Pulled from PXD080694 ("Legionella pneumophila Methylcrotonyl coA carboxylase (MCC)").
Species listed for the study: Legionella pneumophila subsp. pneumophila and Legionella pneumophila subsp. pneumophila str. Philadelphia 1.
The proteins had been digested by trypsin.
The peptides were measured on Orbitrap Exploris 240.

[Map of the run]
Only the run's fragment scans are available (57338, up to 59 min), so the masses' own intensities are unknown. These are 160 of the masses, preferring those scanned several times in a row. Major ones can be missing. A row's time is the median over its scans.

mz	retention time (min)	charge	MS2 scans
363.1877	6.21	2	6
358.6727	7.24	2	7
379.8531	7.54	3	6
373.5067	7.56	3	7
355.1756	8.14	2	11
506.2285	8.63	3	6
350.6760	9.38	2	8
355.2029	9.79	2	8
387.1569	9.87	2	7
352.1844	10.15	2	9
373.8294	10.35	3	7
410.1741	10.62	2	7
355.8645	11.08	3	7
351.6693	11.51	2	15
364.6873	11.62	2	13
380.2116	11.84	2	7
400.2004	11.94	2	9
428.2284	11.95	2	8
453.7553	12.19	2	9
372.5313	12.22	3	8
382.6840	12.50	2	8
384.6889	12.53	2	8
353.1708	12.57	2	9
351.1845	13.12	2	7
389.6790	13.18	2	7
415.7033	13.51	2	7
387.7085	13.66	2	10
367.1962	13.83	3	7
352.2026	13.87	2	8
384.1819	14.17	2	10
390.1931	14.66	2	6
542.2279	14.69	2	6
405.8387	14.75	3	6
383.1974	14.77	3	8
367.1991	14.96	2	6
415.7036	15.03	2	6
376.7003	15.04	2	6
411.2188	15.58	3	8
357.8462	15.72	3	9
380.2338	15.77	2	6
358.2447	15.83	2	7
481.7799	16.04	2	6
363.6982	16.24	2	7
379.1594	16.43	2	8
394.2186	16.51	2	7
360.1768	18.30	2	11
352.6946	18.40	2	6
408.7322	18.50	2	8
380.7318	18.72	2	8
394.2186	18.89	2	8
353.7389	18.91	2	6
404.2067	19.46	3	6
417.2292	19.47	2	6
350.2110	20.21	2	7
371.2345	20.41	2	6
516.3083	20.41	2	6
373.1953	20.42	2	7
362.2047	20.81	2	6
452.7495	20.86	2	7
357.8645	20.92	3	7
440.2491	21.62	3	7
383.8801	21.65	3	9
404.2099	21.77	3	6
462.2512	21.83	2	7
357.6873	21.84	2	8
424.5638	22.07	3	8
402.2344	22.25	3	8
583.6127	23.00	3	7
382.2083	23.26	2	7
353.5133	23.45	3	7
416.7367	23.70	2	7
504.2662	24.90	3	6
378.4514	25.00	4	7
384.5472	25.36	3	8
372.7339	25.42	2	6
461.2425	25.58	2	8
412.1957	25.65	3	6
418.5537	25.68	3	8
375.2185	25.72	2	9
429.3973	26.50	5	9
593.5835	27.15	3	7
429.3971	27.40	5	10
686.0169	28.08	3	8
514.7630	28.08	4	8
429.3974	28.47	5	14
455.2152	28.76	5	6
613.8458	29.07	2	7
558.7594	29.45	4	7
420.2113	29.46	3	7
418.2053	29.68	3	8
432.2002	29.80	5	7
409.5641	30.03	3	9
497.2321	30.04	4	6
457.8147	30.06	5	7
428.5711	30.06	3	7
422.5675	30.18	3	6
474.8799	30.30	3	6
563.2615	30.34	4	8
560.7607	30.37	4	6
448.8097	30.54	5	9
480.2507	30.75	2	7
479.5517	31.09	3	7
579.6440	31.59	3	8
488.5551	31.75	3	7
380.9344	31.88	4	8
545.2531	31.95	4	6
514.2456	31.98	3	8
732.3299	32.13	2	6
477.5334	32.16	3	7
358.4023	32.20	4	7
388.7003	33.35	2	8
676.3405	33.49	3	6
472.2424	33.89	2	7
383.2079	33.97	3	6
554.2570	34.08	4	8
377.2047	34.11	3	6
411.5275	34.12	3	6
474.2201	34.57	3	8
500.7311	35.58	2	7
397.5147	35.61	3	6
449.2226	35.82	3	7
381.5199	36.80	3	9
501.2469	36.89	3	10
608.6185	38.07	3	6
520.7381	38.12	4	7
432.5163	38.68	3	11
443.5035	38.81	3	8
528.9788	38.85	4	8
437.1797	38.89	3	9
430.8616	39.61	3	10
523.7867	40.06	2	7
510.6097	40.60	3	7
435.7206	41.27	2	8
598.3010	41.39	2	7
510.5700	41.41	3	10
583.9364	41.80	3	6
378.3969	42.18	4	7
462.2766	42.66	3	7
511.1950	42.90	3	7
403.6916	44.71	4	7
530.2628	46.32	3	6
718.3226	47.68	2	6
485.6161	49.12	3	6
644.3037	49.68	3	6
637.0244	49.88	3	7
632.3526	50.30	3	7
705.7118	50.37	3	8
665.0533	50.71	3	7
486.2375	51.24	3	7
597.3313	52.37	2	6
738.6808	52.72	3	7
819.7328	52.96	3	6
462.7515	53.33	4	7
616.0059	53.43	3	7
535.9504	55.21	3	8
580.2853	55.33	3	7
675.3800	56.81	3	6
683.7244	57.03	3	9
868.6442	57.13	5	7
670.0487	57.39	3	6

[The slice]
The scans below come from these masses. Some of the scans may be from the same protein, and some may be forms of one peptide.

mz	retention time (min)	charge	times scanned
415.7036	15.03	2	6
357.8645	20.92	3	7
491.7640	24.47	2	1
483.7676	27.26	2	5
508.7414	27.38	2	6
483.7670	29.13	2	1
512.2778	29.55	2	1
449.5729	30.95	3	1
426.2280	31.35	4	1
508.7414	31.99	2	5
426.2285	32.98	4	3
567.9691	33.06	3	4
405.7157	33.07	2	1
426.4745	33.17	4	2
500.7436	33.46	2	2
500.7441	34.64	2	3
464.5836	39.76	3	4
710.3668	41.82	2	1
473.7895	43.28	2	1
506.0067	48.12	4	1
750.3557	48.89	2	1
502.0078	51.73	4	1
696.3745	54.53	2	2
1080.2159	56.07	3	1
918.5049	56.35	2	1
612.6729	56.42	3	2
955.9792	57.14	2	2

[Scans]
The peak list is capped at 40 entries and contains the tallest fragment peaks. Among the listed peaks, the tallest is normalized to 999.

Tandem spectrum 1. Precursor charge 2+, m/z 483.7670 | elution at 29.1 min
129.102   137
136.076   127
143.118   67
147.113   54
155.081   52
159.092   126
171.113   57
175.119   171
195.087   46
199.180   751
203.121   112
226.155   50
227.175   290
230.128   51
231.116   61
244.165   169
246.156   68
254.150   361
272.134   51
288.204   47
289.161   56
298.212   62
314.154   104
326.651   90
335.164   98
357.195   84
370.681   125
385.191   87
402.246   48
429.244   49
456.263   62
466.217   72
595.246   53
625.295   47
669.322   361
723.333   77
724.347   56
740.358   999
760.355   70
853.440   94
Fragment ions: {"y1": 175.119, "y2": 289.161, "y5": 669.322, "y5²⁺": 335.164, "y6": 740.358, "y6²⁺": 370.681, "y7": 853.440, "b2": 227.175, "b3": 298.212, "y2-NH3": 272.134, "y4-NH3": 466.217, "y5-NH3²⁺": 326.651, "y6-NH3": 723.333, "a2": 199.180, "int GH": 195.087, "imm(W)": 159.092}
Matches:
1. LIAWGHNR	98%

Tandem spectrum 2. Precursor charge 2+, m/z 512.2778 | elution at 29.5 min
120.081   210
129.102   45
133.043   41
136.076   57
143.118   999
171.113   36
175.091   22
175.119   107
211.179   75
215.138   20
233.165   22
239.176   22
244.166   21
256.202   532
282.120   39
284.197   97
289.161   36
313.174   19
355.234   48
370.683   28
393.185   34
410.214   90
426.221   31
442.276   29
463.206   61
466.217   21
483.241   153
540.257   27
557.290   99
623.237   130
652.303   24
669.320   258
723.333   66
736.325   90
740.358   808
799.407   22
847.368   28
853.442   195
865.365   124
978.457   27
Compared with scan 1, the neutral mass is about 57.02 Da heavier. Shared peaks include that scan's y1, y2, y5, y6, y6²⁺ and y7. Shifted by that mass: that scan's b2 to 284.197, b3 to 355.234.
Fragment ions: {"y1": 175.119, "y2": 289.161, "y3": 426.221, "y4": 483.241, "y5": 669.320, "y6": 740.358, "y6²⁺": 370.683, "y7": 853.442, "b1": 171.113, "b2": 284.197, "b3": 355.234, "y4-NH3": 466.217, "y6-NH3": 723.333, "a1": 143.118, "a2": 256.202}
Matches:
1. [Carbamidomethyl]-LIAWGHNR	85%

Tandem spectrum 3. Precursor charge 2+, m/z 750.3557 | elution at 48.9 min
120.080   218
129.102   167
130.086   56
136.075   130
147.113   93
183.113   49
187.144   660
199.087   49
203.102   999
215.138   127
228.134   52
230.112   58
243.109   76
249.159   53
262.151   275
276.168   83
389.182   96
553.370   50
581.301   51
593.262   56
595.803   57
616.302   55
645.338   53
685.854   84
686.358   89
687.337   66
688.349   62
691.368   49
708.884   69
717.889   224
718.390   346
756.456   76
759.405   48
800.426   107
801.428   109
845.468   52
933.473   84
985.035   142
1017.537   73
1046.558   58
Fragment ions: {"y2": 203.102, "a2": 249.159, "int PYQ": 389.182, "imm(F)": 120.080, "imm(Y)": 136.075}
Matches:
1. IYAEDPYQGFIPS	50%

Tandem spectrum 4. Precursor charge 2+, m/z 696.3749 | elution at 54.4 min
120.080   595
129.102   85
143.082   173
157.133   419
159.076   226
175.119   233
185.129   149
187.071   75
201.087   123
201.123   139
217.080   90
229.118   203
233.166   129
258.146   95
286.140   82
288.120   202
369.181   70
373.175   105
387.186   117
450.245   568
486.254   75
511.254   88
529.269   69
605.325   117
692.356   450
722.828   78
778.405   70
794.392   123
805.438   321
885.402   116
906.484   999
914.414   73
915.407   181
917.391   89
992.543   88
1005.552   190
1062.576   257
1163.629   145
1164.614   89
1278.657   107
Fragment ions: {"y1": 175.119, "y5": 605.325, "y6": 692.356, "y7": 805.438, "y8": 906.484, "y9": 1005.552, "y10": 1062.576, "y11": 1163.629, "y12": 1278.657, "b2": 229.118, "b4": 387.186, "b5": 486.254, "a2": 201.123, "int TG": 159.076, "int DT": 217.080, "int TGV": 258.146}
Matches:
1. IDTGVTLSSEITR	99%

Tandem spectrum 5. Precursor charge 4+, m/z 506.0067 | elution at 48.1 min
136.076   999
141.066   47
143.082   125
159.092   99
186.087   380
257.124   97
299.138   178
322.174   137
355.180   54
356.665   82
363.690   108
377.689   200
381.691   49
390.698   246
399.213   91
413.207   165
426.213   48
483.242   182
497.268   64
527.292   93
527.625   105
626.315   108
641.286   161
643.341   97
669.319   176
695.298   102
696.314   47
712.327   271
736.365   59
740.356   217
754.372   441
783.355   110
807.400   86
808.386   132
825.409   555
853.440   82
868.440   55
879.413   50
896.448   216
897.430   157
Fragment ions: {"y4": 483.242, "y5": 669.319, "y6": 740.356, "y7": 853.440, "imm(Y)": 136.076, "imm(W)": 159.092}
Matches:
1. [Carbamidomethyl]-YYDPM[Oxidation]IAKLIAWGHNR	15%
2. YYDPM[Oxidation]IAK[Carbamidomethyl]LIAWGHNR	15%

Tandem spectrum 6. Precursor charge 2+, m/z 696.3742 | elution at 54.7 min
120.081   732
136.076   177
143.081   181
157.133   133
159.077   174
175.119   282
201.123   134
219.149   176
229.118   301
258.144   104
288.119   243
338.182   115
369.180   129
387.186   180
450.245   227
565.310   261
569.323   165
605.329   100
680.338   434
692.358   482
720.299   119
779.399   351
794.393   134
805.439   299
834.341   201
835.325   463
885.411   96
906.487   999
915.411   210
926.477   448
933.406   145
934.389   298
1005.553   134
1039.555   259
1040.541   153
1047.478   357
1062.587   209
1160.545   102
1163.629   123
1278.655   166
Same precursor as scan 4 and at about the same time. The peaks in common include scan 4's y5, y6, y7, y8, y9, y10, y11 and y12.
Fragment ions: {"y1": 175.119, "y5": 605.329, "y6": 692.358, "y7": 805.439, "y8": 906.487, "y9": 1005.553, "y10": 1062.587, "y11": 1163.629, "y12": 1278.655, "b2": 229.118, "b4": 387.186, "b4-H2O": 369.180, "a2": 201.123, "int TGV": 258.144}
Matches:
1. IDTGVTLSSEITR	99%

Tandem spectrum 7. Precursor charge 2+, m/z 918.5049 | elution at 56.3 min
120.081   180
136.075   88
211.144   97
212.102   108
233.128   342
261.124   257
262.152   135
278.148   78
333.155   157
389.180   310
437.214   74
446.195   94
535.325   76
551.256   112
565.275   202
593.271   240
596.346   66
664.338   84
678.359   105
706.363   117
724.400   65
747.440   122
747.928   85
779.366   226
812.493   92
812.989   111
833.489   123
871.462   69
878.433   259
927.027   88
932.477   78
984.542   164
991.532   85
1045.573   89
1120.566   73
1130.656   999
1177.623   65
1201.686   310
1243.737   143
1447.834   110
Fragment ions: {"y4": 535.325, "y7": 833.489, "y10": 1130.656, "y11": 1243.737, "y13": 1447.834, "b2": 261.124, "b3": 389.180, "b5": 593.271, "b6": 706.363, "a2": 233.128, "a5": 565.275, "a6": 678.359, "int IP": 211.144, "int QGF": 333.155, "imm(F)": 120.081, "imm(Y)": 136.075}
Matches:
1. PYQGFIPSIGQLQFLK	90%

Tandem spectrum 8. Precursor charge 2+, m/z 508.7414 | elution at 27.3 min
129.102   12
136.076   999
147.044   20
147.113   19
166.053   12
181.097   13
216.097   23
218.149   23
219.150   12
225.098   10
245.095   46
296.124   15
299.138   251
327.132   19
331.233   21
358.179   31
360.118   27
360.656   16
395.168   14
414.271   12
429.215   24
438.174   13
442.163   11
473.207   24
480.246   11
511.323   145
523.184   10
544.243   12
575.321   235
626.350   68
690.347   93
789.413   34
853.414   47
Fragment ions: {"y1": 147.113, "y2": 218.149, "y3": 331.233, "y5": 575.321, "y6": 690.347, "y7": 853.414, "b2": 327.132, "b3": 442.163, "y1-H2O": 129.102, "y4-CH4SO": 414.271, "y5-CH4SO": 511.323, "y6-CH4SO": 626.350, "y7-CH4SO": 789.413, "a2": 299.138, "int PM[Oxidation]": 245.095, "int PM[Oxidation]I": 358.179, "int PM[Oxidation]IA": 429.215, "int DPM[Oxidation]I": 473.207, "int YDPM[Oxidation]": 523.184, "imm(Y)": 136.076}
Matches:
1. YYDPM[Oxidation]IAK	99%

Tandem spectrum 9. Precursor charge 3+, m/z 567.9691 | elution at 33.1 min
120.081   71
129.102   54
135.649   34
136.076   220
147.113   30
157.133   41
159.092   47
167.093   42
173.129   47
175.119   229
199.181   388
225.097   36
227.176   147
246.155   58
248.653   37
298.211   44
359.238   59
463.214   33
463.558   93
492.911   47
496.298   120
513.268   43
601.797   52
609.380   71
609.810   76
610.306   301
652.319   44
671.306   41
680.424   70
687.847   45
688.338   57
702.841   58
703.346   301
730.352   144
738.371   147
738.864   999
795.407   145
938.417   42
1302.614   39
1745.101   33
Compared with scan 1, the neutral mass is about 735.37 Da heavier. Shared peaks include scan 1's b2, b3 and y1. Moved by the same mass, divided by the ion's charge: scan 1's y5²⁺ to 702.841 (y11²⁺ here), y6²⁺ to 738.371 (y12²⁺ here).
Fragment ions: {"y1": 175.119, "y4": 496.298, "y4²⁺": 248.653, "y10²⁺": 609.810, "y11²⁺": 702.841, "y12²⁺": 738.371, "b2": 227.176, "b3": 298.211, "a2": 199.181, "imm(W)": 159.092}
Matches:
1. LIAWGHNREEALHR	90%

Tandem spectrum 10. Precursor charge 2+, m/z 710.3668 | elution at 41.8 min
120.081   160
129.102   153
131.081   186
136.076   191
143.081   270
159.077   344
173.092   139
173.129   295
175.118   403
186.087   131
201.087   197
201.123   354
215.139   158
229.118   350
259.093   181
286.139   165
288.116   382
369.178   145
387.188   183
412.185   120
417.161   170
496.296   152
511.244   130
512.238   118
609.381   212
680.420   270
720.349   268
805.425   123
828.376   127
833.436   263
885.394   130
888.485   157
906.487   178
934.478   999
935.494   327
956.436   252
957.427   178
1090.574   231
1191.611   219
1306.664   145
Fragment ions: {"y1": 175.118, "y6": 720.349, "y7": 833.436, "y8": 934.478, "y10": 1090.574, "y11": 1191.611, "y12": 1306.664, "b2": 229.118, "b4": 387.188, "b4-H2O": 369.178, "a2": 201.123}
Matches:
1. IDTGVTLS[Formyl]SEITR	30%
2. IDTGVTLSS[Formyl]EITR	30%
3. IDTGVTLSSEIT[Formyl]R	25%

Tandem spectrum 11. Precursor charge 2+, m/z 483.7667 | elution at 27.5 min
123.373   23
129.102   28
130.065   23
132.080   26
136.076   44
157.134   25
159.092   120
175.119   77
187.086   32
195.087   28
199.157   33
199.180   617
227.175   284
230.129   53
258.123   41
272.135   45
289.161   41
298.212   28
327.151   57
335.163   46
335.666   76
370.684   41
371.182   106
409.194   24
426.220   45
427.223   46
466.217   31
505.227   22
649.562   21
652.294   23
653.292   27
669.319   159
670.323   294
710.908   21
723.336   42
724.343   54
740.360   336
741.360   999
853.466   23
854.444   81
Same precursor as scan 1, but 2 min earlier. Recurring here: that scan's b2, b3, y1, y2, y5, y5²⁺, y6 and y6²⁺.
Fragment ions: {"y1": 175.119, "y2": 289.161, "y3": 426.220, "y5": 669.319, "y5²⁺": 335.163, "y6": 740.360, "y6²⁺": 370.684, "y7²⁺": 427.223, "b2": 227.175, "b3": 298.212, "y2-NH3": 272.135, "y3-NH3": 409.194, "y4-NH3": 466.217, "y5-NH3": 652.294, "y6-NH3": 723.336, "a2": 199.180, "int GH": 195.087, "int AW-CO": 230.129, "int AW": 258.123, "imm(W)": 159.092}
Matches:
1. LIAWGHNR	99%

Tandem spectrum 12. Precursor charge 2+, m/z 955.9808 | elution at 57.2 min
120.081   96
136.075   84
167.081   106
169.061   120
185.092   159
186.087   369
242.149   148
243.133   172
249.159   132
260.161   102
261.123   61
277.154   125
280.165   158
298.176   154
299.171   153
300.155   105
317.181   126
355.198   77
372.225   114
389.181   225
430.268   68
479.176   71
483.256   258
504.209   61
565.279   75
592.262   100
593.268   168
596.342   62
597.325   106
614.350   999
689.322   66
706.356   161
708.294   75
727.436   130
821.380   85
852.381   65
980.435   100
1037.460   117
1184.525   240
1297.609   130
Fragment ions: {"y2": 260.161, "y3": 317.181, "y4": 430.268, "y6": 614.350, "y7": 727.436, "b2": 277.154, "b5": 592.262, "b6": 689.322, "b7": 852.381, "b8": 980.435, "b9": 1037.460, "b10": 1184.525, "b11": 1297.609, "y2-H2O": 242.149, "y2-NH3": 243.133, "y3-H2O": 299.171, "y3-NH3": 300.155, "y6-H2O": 596.342, "y6-NH3": 597.325, "a2": 249.159, "int PS-H2O": 167.081, "int PS": 185.092, "int QG": 186.087, "int PY": 261.123, "int IPS-H2O": 280.165, "int IPS": 298.176, "int PSIG": 355.198, "int PYQ": 389.181, "int YAED": 479.176, "int PSIGQ": 483.256, "int DPYQ": 504.209, "int PYQGF": 593.268, "int PYQGFI": 706.356, "imm(F)": 120.081, "imm(Y)": 136.075}
Matches:
1. IYAEDPYQGFIPSIGQL	99%

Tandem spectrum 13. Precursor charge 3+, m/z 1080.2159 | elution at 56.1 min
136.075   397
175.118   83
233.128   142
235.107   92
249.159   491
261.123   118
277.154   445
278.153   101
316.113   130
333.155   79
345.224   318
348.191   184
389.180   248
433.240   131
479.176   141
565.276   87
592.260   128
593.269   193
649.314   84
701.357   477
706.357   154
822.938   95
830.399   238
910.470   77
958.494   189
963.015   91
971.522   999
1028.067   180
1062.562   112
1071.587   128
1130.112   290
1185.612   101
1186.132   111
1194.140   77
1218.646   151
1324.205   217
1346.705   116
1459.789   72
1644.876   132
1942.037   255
Relative to scan 12, the neutral mass is about 1327.68 Da heavier. Recurring here: scan 12's b2 and b5. Moved by the same mass: scan 12's y3 to 1644.876 (y15 here), y6 to 1942.037 (y18 here).
Fragment ions: {"y1": 175.118, "y3": 345.224, "y7": 701.357, "y8": 830.399, "y9": 958.494, "y10": 1071.587, "y11": 1218.646, "y12": 1346.705, "y13": 1459.789, "y15": 1644.876, "y15²⁺": 822.938, "y18": 1942.037, "y18²⁺": 971.522, "y19²⁺": 1028.067, "y21²⁺": 1130.112, "y22²⁺": 1194.140, "y24²⁺": 1324.205, "b2": 277.154, "b3": 348.191, "b5": 592.260, "y18-NH3²⁺": 963.015, "a2": 249.159, "int PY-CO": 233.128, "int YA": 235.107, "int PY": 261.123, "int AED": 316.113, "int QGF": 333.155, "int PYQ": 389.180, "int YAED": 479.176, "int PYQGF": 593.269, "int PYQGFI": 706.357, "imm(Y)": 136.075}
Matches:
1. IYAEDPYQGFIPSIGQLQFLKEPSGDGIR	99%

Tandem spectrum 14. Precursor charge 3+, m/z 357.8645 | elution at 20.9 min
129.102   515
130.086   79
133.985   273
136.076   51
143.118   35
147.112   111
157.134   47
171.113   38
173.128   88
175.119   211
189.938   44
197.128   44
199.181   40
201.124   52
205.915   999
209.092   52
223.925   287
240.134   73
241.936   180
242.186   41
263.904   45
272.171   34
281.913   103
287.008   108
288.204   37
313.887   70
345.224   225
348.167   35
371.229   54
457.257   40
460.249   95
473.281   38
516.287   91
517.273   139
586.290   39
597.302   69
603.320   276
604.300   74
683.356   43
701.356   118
Compared with scan 13, the neutral mass is about 2167.05 Da lighter. Shared peaks include scan 13's y1, y3 and y7.
Fragment ions: {"y1": 175.119, "y2": 288.204, "y3": 345.224, "y4": 460.249, "y5": 517.273, "y6": 604.300, "y7": 701.356, "b2": 242.186, "b3": 371.229, "y6-H2O": 586.290}
Matches:
1. LKEPSGDGIR	99%

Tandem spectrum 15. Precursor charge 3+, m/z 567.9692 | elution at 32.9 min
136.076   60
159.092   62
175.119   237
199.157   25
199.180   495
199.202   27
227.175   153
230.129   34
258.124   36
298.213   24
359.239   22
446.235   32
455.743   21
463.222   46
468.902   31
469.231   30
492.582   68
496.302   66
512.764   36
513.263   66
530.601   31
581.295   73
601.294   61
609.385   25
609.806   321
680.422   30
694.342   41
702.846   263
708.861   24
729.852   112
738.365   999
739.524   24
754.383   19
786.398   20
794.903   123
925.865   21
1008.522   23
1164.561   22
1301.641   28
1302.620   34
Same precursor as scan 9 and at about the same time. Recurring here: that scan's b2, b3, y1, y4, y10²⁺, y11²⁺ and y12²⁺.
Fragment ions: {"y1": 175.119, "y4": 496.302, "y6": 754.383, "y7²⁺": 455.743, "y8²⁺": 512.764, "y9²⁺": 581.295, "y10²⁺": 609.806, "y11²⁺": 702.846, "y11³⁺": 468.902, "y12²⁺": 738.365, "y12³⁺": 492.582, "y13²⁺": 794.903, "b2": 227.175, "b3": 298.213, "y10-NH3²⁺": 601.294, "y12-NH3²⁺": 729.852, "y13-NH3²⁺": 786.398, "a2": 199.180, "int AW-CO": 230.129, "int AW": 258.124, "imm(W)": 159.092}
Matches:
1. LIAWGHNREEALHR	99%

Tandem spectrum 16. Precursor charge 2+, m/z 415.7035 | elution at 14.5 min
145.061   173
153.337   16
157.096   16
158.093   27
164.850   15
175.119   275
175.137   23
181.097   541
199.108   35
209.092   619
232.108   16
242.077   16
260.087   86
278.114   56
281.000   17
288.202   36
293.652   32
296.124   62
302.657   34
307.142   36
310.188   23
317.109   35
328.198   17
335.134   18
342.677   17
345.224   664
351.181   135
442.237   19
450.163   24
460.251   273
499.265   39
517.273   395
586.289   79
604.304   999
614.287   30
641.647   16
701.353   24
Relative to scan 14, the neutral mass is about 241.18 Da lighter. Recurring here: that scan's y1, y2, y3, y4, y5, y6 and y7.
Fragment ions: {"y1": 175.119, "y2": 288.202, "y3": 345.224, "y4": 460.251, "y5": 517.273, "y6": 604.304, "y6²⁺": 302.657, "y7": 701.353, "y7²⁺": 351.181, "y1-NH3": 158.093, "y3-NH3": 328.198, "y4-H2O": 442.237, "y5-H2O": 499.265, "y6-H2O": 586.289, "y6-H2O²⁺": 293.652, "b2-H2O": 209.092, "b3-H2O": 296.124, "a2": 199.108, "int SG": 145.061, "int SGD-H2O": 242.077, "int SGD": 260.087, "int SGDG": 317.109}
Matches:
1. EPSGDGIR	99%

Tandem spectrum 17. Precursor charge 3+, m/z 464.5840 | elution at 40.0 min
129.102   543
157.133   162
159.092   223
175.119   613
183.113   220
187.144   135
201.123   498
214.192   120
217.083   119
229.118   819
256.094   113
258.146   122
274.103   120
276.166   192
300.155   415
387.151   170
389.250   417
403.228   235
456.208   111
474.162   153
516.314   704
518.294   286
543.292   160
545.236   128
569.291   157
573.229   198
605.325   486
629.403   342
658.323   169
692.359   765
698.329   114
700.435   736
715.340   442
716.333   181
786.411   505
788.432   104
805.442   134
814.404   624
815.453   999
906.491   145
Same neutral mass as scan 6, in a different charge state, but 15 min earlier. The peaks in common include scan 6's b2, y1, y5, y6, y7 and y8.
Fragment ions: {"y1": 175.119, "y2": 276.166, "y3": 389.250, "y4": 518.294, "y5": 605.325, "y6": 692.359, "y7": 805.442, "y7²⁺": 403.228, "y8": 906.491, "b2": 229.118, "b6-H2O": 569.291, "a2": 201.123, "int DTG-H2O": 256.094, "int TGV": 258.146, "int DTG": 274.103}
Matches:
1. IDTGVTLSSEITR	99%

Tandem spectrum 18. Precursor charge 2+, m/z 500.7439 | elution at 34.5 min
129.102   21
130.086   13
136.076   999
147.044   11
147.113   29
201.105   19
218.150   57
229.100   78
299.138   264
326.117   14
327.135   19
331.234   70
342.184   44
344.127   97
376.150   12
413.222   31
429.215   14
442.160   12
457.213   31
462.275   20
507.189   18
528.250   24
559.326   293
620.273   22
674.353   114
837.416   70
Compared with scan 8, this peptide measures about 16.00 Da lighter. Shared peaks include that scan's b2, b3, y1, y2 and y3. Shifted by that mass: scan 8's y5 to 559.326, y6 to 674.353, y7 to 837.416.
Fragment ions: {"y1": 147.113, "y2": 218.150, "y3": 331.234, "y4": 462.275, "y5": 559.326, "y6": 674.353, "y7": 837.416, "b2": 327.135, "b3": 442.160, "y1-H2O": 129.102, "y1-NH3": 130.086, "a2": 299.138, "int PM-CO": 201.105, "int PM": 229.100, "int PMI": 342.184, "int DPM": 344.127, "int YDP": 376.150, "int PMIA": 413.222, "int DPMI": 457.213, "int YDPM": 507.189, "imm(Y)": 136.076}
Matches:
1. YYDPMIAK	99%

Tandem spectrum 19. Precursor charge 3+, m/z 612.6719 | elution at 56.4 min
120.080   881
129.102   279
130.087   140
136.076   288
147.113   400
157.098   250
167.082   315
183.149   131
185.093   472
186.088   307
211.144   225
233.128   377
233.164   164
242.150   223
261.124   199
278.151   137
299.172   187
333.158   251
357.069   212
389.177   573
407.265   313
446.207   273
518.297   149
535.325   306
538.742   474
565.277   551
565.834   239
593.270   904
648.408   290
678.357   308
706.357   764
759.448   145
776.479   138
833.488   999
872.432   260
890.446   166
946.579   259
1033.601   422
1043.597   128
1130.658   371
The same neutral mass as scan 7, at another charge and at about the same time. The peaks in common include that scan's b2, b3, b5, b6, y4, y7 and y10.
Fragment ions: {"y1": 147.113, "y3": 407.265, "y4": 535.325, "y5": 648.408, "y6": 776.479, "y7": 833.488, "y8": 946.579, "y9": 1033.601, "y10": 1130.658, "y10²⁺": 565.834, "b2": 261.124, "b3": 389.177, "b4": 446.207, "b5": 593.270, "b6": 706.357, "b8": 890.446, "y1-H2O": 129.102, "y1-NH3": 130.087, "y4-NH3": 518.297, "y6-NH3": 759.448, "b8-H2O": 872.432, "a2": 233.128, "a5": 565.277, "a6": 678.357, "int PS-CO": 157.098, "int PS-H2O": 167.082, "int IP-CO": 183.149, "int PS": 185.093, "int QG": 186.088, "int IP": 211.144, "int QL": 242.150, "int IGQ": 299.172, "int QGF": 333.158, "imm(F)": 120.080, "imm(Y)": 136.076}
Matches:
1. PYQGFIPSIGQLQFLK	99%

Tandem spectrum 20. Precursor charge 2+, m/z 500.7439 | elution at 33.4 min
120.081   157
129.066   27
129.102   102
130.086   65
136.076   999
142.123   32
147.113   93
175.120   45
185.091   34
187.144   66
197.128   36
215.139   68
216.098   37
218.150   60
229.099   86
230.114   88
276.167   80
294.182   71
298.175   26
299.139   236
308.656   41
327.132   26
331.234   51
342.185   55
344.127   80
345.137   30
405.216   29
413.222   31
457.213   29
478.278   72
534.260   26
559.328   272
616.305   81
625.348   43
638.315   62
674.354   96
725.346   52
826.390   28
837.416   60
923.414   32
Same precursor as scan 18. The peaks in common include that scan's b2, y1, y2, y3, y5, y6 and y7.
Fragment ions: {"y1": 147.113, "y2": 218.150, "y3": 331.234, "y5": 559.328, "y6": 674.354, "y7": 837.416, "b2": 327.132, "y1-H2O": 129.102, "y1-NH3": 130.086, "a2": 299.139, "int PM": 229.099, "int PMI": 342.185, "int DPM": 344.127, "int PMIA": 413.222, "int DPMI": 457.213, "imm(Y)": 136.076}
Matches:
1. YYDPMIAK	99%

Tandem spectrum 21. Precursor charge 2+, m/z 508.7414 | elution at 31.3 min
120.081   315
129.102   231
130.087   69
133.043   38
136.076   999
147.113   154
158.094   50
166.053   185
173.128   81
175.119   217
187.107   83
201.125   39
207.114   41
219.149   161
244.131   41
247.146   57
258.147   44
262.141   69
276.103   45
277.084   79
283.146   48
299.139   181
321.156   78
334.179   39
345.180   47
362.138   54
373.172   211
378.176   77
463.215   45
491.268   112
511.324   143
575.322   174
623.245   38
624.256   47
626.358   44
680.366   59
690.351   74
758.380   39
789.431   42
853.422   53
Same precursor as scan 8, but 4 min later. Shared peaks include that scan's y1, y5, y6 and y7.
Fragment ions: {"y1": 147.113, "y5": 575.322, "y6": 690.351, "y7": 853.422, "y1-H2O": 129.102, "y1-NH3": 130.087, "y2-NH3": 201.125, "y5-CH4SO": 511.324, "a2": 299.139, "imm(Y)": 136.076}
Matches:
1. YYDPM[Oxidation]IAK	90%
2. YYDP[Oxidation]MIAK	5%

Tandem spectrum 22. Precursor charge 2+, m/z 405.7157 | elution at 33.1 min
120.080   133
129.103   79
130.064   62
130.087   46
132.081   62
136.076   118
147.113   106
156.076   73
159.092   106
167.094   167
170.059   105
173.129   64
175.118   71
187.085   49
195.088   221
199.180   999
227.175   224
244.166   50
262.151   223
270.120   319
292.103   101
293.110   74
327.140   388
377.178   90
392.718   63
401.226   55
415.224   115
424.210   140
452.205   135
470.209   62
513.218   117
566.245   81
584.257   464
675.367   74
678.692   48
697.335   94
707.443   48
Relative to scan 11, this peptide measures about 156.10 Da lighter. Shared peaks include scan 11's b2. Moved by the same mass: scan 11's y3 to 270.120 (y2 here), y5 to 513.218 (y4 here), y6 to 584.257 (y5 here).
Fragment ions: {"y2": 270.120, "y3": 327.140, "y4": 513.218, "y5": 584.257, "y6": 697.335, "b2": 227.175, "a2": 199.180, "int GH-CO": 167.094, "int GH": 195.088, "int AWGH": 452.205, "imm(W)": 159.092}
Matches:
1. LIAWGHN	99%

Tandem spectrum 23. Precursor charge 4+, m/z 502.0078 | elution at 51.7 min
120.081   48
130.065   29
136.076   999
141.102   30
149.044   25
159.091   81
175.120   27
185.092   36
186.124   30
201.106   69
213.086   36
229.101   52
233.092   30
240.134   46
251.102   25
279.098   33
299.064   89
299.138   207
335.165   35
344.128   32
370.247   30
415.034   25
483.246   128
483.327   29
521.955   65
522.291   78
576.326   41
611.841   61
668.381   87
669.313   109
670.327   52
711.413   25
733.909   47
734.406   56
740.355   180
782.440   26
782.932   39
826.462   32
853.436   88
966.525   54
Relative to scan 2, this peptide measures about 981.46 Da heavier. Shared peaks include scan 2's y1, y4, y5, y6 and y7.
Fragment ions: {"y1": 175.120, "y4": 483.246, "y5": 669.313, "y5²⁺": 335.165, "y6": 740.355, "y7": 853.436, "y8": 966.525, "y9²⁺": 576.326, "y10²⁺": 611.841, "y11²⁺": 668.381, "y12²⁺": 733.909, "y13²⁺": 782.440, "y13³⁺": 521.955, "a2": 299.138, "int DP-CO": 185.092, "int PM-CO": 201.106, "int DP": 213.086, "int PM": 229.101, "int YD-CO": 251.102, "int YD": 279.098, "int DPM": 344.128, "int IAK[Carbamidomethyl]": 370.247, "int IAK[Carbamidomethyl]L": 483.327, "imm(Y)": 136.076, "imm(W)": 159.091, "y13³⁺ iso1": 522.291, "y12²⁺ iso1": 734.406}
Matches:
1. YYDPMIAK[Carbamidomethyl]LIAWGHNR	90%

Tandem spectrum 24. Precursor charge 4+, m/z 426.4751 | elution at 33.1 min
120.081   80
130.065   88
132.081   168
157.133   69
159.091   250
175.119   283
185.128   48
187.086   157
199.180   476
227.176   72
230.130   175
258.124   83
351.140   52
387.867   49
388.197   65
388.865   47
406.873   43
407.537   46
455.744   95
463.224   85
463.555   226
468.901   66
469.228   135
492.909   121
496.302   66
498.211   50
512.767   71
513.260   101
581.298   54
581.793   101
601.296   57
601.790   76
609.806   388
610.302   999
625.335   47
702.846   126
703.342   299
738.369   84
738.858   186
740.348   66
Compared with scan 15, this peptide measures about 0.99 Da heavier. The peaks in common include that scan's b2, y1, y4 and y7²⁺. Moved by the same mass, divided by the ion's charge: scan 15's y8²⁺ to 513.260, y9²⁺ to 581.793, y10²⁺ to 610.302, y11²⁺ to 703.342, y11³⁺ to 469.228.
Fragment ions: {"y1": 175.119, "y4": 496.302, "y5": 625.335, "y7²⁺": 455.744, "y8²⁺": 513.260, "y9²⁺": 581.793, "y9³⁺": 388.197, "y10²⁺": 610.302, "y11²⁺": 703.342, "y11³⁺": 469.228, "y12²⁺": 738.858, "y12³⁺": 492.909, "b2": 227.176, "y10-H2O²⁺": 601.296, "y10-NH3²⁺": 601.790, "a2": 199.180, "int IA-CO": 157.133, "int IA": 185.128, "int AW-CO": 230.130, "int AW": 258.124, "imm(W)": 159.091}
Matches:
1. LIAWGHN[Deamidated]REEALHR	90%

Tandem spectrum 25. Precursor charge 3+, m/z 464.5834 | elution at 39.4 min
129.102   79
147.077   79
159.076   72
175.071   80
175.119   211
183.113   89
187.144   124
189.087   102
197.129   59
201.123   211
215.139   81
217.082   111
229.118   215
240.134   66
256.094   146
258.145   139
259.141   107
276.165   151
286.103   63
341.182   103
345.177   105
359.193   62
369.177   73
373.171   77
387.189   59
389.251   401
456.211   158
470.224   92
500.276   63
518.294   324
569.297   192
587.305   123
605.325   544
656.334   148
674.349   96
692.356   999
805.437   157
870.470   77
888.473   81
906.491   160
The same precursor as scan 17. The peaks in common include scan 17's y1, y2, y3, y4, y5, y6, y7 and y8.
Fragment ions: {"y1": 175.119, "y2": 276.165, "y3": 389.251, "y4": 518.294, "y5": 605.325, "y6": 692.356, "y7": 805.437, "y8": 906.491, "b2": 229.118, "b4": 387.189, "b6": 587.305, "y2-NH3": 259.141, "y4-H2O": 500.276, "y6-H2O": 674.349, "y8-H2O": 888.473, "b4-H2O": 369.177, "b6-H2O": 569.297, "a2": 201.123, "a4": 359.193, "int SS-CO": 147.077, "int TG": 159.076, "int SS": 175.071, "int TL-CO": 187.144, "int DT-CO": 189.087, "int TL-H2O": 197.129, "int TL": 215.139, "int DT": 217.082, "int TGV-H2O": 240.134, "int TGV": 258.145, "int DTGV": 373.171}
Matches:
1. IDTGVTLSSEITR	99%

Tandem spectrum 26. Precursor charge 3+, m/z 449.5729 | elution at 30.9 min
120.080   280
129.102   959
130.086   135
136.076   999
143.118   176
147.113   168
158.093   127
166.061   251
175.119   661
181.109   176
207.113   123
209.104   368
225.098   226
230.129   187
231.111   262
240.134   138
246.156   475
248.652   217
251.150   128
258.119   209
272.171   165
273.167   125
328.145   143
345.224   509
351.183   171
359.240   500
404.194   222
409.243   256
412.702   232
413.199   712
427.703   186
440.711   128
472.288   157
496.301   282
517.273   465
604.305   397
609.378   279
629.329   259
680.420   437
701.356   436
Against scan 14, this peptide measures about 275.13 Da heavier. The peaks in common include that scan's y1, y3, y5, y6 and y7.
Fragment ions: {"y1": 175.119, "y3": 345.224, "y5": 517.273, "y6": 604.305, "y7": 701.356, "y7²⁺": 351.183, "y1-NH3": 158.093, "b5-NH3": 629.329, "imm(F)": 120.080}
Matches:
1. QFLKEPSGDGIR	90%

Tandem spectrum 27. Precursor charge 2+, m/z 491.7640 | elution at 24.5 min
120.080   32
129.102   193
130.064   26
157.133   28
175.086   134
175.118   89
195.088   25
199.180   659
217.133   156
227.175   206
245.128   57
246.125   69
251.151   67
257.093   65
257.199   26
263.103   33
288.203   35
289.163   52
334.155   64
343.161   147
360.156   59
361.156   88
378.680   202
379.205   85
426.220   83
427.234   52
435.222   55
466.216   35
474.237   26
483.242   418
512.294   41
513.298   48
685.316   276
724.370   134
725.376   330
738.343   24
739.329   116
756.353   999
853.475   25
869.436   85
Against scan 1, the neutral mass is about 15.99 Da heavier. Shared peaks include scan 1's b2, y1 and y2. Moved by the same mass, divided by the ion's charge: that scan's y5 to 685.316, y5²⁺ to 343.161, y6 to 756.353, y6²⁺ to 378.680, y7 to 869.436.
Fragment ions: {"y1": 175.118, "y2": 289.163, "y3": 426.220, "y4": 483.242, "y5": 685.316, "y5²⁺": 343.161, "y6": 756.353, "y6²⁺": 378.680, "y7": 869.436, "y7²⁺": 435.222, "b2": 227.175, "y4-NH3": 466.216, "y6-NH3": 739.329, "a2": 199.180, "int GH": 195.088}
Matches:
1. LIAW[Oxidation]GHNR	75%

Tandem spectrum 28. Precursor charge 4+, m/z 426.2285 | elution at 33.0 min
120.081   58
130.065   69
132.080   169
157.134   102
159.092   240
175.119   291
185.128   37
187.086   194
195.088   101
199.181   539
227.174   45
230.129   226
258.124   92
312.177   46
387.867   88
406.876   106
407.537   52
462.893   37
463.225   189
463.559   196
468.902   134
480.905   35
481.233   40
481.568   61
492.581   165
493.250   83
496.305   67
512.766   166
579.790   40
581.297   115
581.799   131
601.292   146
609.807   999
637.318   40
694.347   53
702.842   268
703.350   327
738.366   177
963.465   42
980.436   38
The same neutral mass as scan 9, at another charge and at about the same time. Shared peaks include scan 9's b2, y1, y4, y10²⁺, y11²⁺ and y12²⁺.
Fragment ions: {"y1": 175.119, "y2": 312.177, "y4": 496.305, "y8²⁺": 512.766, "y9²⁺": 581.297, "y9³⁺": 387.867, "y10²⁺": 609.807, "y10³⁺": 406.876, "y11²⁺": 702.842, "y11³⁺": 468.902, "y12²⁺": 738.366, "y12³⁺": 492.581, "b2": 227.174, "y10-NH3²⁺": 601.292, "a2": 199.181, "int IA-CO": 157.134, "int IA": 185.128, "int GH": 195.088, "int AW-CO": 230.129, "int AW": 258.124, "imm(W)": 159.092, "y9²⁺ iso1": 581.799, "y11²⁺ iso1": 703.350}
Matches:
1. LIAWGHNREEALHR	99%

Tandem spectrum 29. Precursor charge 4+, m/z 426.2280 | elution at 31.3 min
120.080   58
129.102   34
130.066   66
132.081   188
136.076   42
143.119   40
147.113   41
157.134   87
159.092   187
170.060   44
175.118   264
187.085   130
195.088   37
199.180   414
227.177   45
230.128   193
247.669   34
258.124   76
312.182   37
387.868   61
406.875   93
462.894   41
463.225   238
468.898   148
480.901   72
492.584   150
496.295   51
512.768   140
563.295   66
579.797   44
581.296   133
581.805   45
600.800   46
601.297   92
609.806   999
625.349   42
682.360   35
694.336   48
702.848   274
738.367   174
Same precursor as scan 28, but 2 min earlier. The peaks in common include that scan's y9²⁺, y9³⁺, y10²⁺, y10³⁺, y11²⁺, y11³⁺, y12²⁺ and y12³⁺.
Fragment ions: {"y1": 175.118, "y2": 312.182, "y4": 496.295, "y5": 625.349, "y8²⁺": 512.768, "y9²⁺": 581.296, "y9³⁺": 387.868, "y10²⁺": 609.806, "y10³⁺": 406.875, "y11²⁺": 702.848, "y11³⁺": 468.898, "y12²⁺": 738.367, "y12³⁺": 492.584, "b2": 227.177, "y10-H2O²⁺": 600.800, "y10-NH3²⁺": 601.297, "y11-NH3²⁺": 694.336, "a2": 199.180, "int GH": 195.088, "int AW-CO": 230.128, "int AW": 258.124, "imm(W)": 159.092}
Matches:
1. LIAWGHNREEALHR	99%

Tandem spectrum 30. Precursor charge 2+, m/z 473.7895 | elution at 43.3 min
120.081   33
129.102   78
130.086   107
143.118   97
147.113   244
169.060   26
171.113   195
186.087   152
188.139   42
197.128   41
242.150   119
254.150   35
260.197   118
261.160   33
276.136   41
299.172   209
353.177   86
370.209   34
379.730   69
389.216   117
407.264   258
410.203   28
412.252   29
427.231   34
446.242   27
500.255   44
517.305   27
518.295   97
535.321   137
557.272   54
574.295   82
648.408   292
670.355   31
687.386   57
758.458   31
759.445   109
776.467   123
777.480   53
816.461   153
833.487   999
Relative to scan 19, the neutral mass is about 889.43 Da lighter. Shared peaks include scan 19's y1, y3, y4, y5, y6 and y7.
Fragment ions: {"y1": 147.113, "y2": 260.197, "y3": 407.264, "y4": 535.321, "y5": 648.408, "y6": 776.467, "y7": 833.487, "b2": 171.113, "b3": 299.172, "b4": 412.252, "b6": 687.386, "y1-H2O": 129.102, "y1-NH3": 130.086, "y4-NH3": 518.295, "y6-NH3": 759.445, "y7-NH3": 816.461, "b6-NH3": 670.355, "a2": 143.118, "int GQ": 186.087, "int QL": 242.150, "int FL": 261.160, "int QF": 276.136, "int QLQ": 370.209, "int LQF": 389.216, "int GQLQ": 427.231, "imm(F)": 120.081}
Matches:
1. IGQLQFLK	99%

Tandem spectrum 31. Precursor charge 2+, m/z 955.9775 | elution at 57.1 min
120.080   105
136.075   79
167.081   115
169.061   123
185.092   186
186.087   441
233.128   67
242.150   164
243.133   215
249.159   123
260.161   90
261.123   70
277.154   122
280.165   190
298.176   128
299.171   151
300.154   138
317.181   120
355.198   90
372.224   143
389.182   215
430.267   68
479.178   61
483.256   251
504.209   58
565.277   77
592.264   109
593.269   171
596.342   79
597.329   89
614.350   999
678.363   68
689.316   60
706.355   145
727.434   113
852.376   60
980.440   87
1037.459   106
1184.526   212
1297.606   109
The same precursor as scan 12 and at about the same time. The peaks in common include scan 12's b9, b10, b11, y2, y3, y4, y6 and y7.
Fragment ions: {"y2": 260.161, "y3": 317.181, "y4": 430.267, "y6": 614.350, "y7": 727.434, "b2": 277.154, "b5": 592.264, "b6": 689.316, "b7": 852.376, "b8": 980.440, "b9": 1037.459, "b10": 1184.526, "b11": 1297.606, "y2-H2O": 242.150, "y2-NH3": 243.133, "y3-H2O": 299.171, "y3-NH3": 300.154, "y6-H2O": 596.342, "y6-NH3": 597.329, "a2": 249.159, "int PS-H2O": 167.081, "int PS": 185.092, "int QG": 186.087, "int PY-CO": 233.128, "int PY": 261.123, "int IPS-H2O": 280.165, "int IPS": 298.176, "int PSIG": 355.198, "int PYQ": 389.182, "int YAED": 479.178, "int PSIGQ": 483.256, "int DPYQ": 504.209, "int PYQGF": 593.269, "int PYQGFI": 706.355, "imm(F)": 120.080, "imm(Y)": 136.075}
Matches:
1. IYAEDPYQGFIPSIGQL	99%

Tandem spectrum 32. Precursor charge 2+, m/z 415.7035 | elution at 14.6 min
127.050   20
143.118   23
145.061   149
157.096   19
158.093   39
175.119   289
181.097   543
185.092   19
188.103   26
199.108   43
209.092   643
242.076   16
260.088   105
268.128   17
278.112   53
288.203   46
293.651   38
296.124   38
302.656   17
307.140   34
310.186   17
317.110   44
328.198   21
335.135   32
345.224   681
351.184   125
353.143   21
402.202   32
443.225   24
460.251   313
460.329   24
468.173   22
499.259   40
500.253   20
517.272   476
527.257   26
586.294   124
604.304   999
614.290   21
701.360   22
The same precursor as scan 16 and at about the same time. Shared peaks include scan 16's y2, y3, y4, y5, y6, y6²⁺, y7 and y7²⁺.
Fragment ions: {"y1": 175.119, "y2": 288.203, "y3": 345.224, "y4": 460.251, "y5": 517.272, "y6": 604.304, "y6²⁺": 302.656, "y7": 701.360, "y7²⁺": 351.184, "y1-NH3": 158.093, "y3-NH3": 328.198, "y4-NH3": 443.225, "y5-H2O": 499.259, "y6-H2O": 586.294, "y6-H2O²⁺": 293.651, "b2-H2O": 209.092, "b3-H2O": 296.124, "b4-H2O": 353.143, "b5-H2O": 468.173, "a2": 199.108, "int SG-H2O": 127.050, "int SG": 145.061, "int PS-CO": 157.096, "int PS": 185.092, "int SGD-H2O": 242.076, "int SGD": 260.088, "int SGDG": 317.110}
Matches:
1. EPSGDGIR	99%

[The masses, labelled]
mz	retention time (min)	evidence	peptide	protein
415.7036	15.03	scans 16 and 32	EPSGDGIR	Biotin carboxylase (Q5ZUG9)
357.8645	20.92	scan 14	LKEPSGDGIR	Biotin carboxylase (Q5ZUG9)
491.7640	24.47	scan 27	LIAW[Oxidation]GHNR (uncertain)	Biotin carboxylase (Q5ZUG9), if the peptide is right
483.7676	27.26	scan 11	LIAWGHNR	Biotin carboxylase (Q5ZUG9)
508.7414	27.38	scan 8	YYDPM[Oxidation]IAK	Biotin carboxylase (Q5ZUG9)
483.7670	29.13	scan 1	LIAWGHNR	Biotin carboxylase (Q5ZUG9)
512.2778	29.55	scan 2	[Carbamidomethyl]-LIAWGHNR	Biotin carboxylase (Q5ZUG9)
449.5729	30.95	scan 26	QFLKEPSGDGIR	Biotin carboxylase (Q5ZUG9)
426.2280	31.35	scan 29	LIAWGHNREEALHR	Biotin carboxylase (Q5ZUG9)
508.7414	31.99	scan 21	YYDPM[Oxidation]IAK (site uncertain)	Biotin carboxylase (Q5ZUG9)
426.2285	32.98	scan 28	LIAWGHNREEALHR	Biotin carboxylase (Q5ZUG9)
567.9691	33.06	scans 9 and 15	LIAWGHNREEALHR	Biotin carboxylase (Q5ZUG9)
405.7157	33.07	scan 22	LIAWGHN	Biotin carboxylase (Q5ZUG9)
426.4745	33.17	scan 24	LIAWGHN[Deamidated]REEALHR	Biotin carboxylase (Q5ZUG9)
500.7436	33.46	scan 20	YYDPMIAK	Biotin carboxylase (Q5ZUG9)
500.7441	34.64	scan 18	YYDPMIAK	Biotin carboxylase (Q5ZUG9)
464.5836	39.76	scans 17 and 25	IDTGVTLSSEITR	Biotin carboxylase (Q5ZUG9)
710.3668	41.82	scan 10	IDTGVTLS[Formyl]SEITR (site uncertain)	Biotin carboxylase (Q5ZUG9)
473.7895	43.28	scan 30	IGQLQFLK	Biotin carboxylase (Q5ZUG9)
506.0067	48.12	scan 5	[Carbamidomethyl]-YYDPM[Oxidation]IAKLIAWGHNR (only a guess)	Biotin carboxylase (Q5ZUG9), if the peptide is right
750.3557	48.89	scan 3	IYAEDPYQGFIPS (uncertain)	Biotin carboxylase (Q5ZUG9), if the peptide is right
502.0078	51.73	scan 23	YYDPMIAK[Carbamidomethyl]LIAWGHNR	Biotin carboxylase (Q5ZUG9)
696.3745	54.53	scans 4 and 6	IDTGVTLSSEITR	Biotin carboxylase (Q5ZUG9)
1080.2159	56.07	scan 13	IYAEDPYQGFIPSIGQLQFLKEPSGDGIR	Biotin carboxylase (Q5ZUG9)
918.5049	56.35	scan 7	PYQGFIPSIGQLQFLK	Biotin carboxylase (Q5ZUG9)
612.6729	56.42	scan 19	PYQGFIPSIGQLQFLK	Biotin carboxylase (Q5ZUG9)
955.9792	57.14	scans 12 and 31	IYAEDPYQGFIPSIGQL	Biotin carboxylase (Q5ZUG9)

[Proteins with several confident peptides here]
- Scans 1, 2, 4, 6, 7, 8, 9, 10, 11, 12, 13, 14, 15, 16, 17, 18, 19, 20, 21, 22, 23, 24, 25, 26, 28, 29, 30, 31 and 32: 13 peptides of Biotin carboxylase (lpg1829, Q5ZUG9). These scans cover residues 362-425 of its 677 residues. Scans 3, 5 and 27 may belong here too.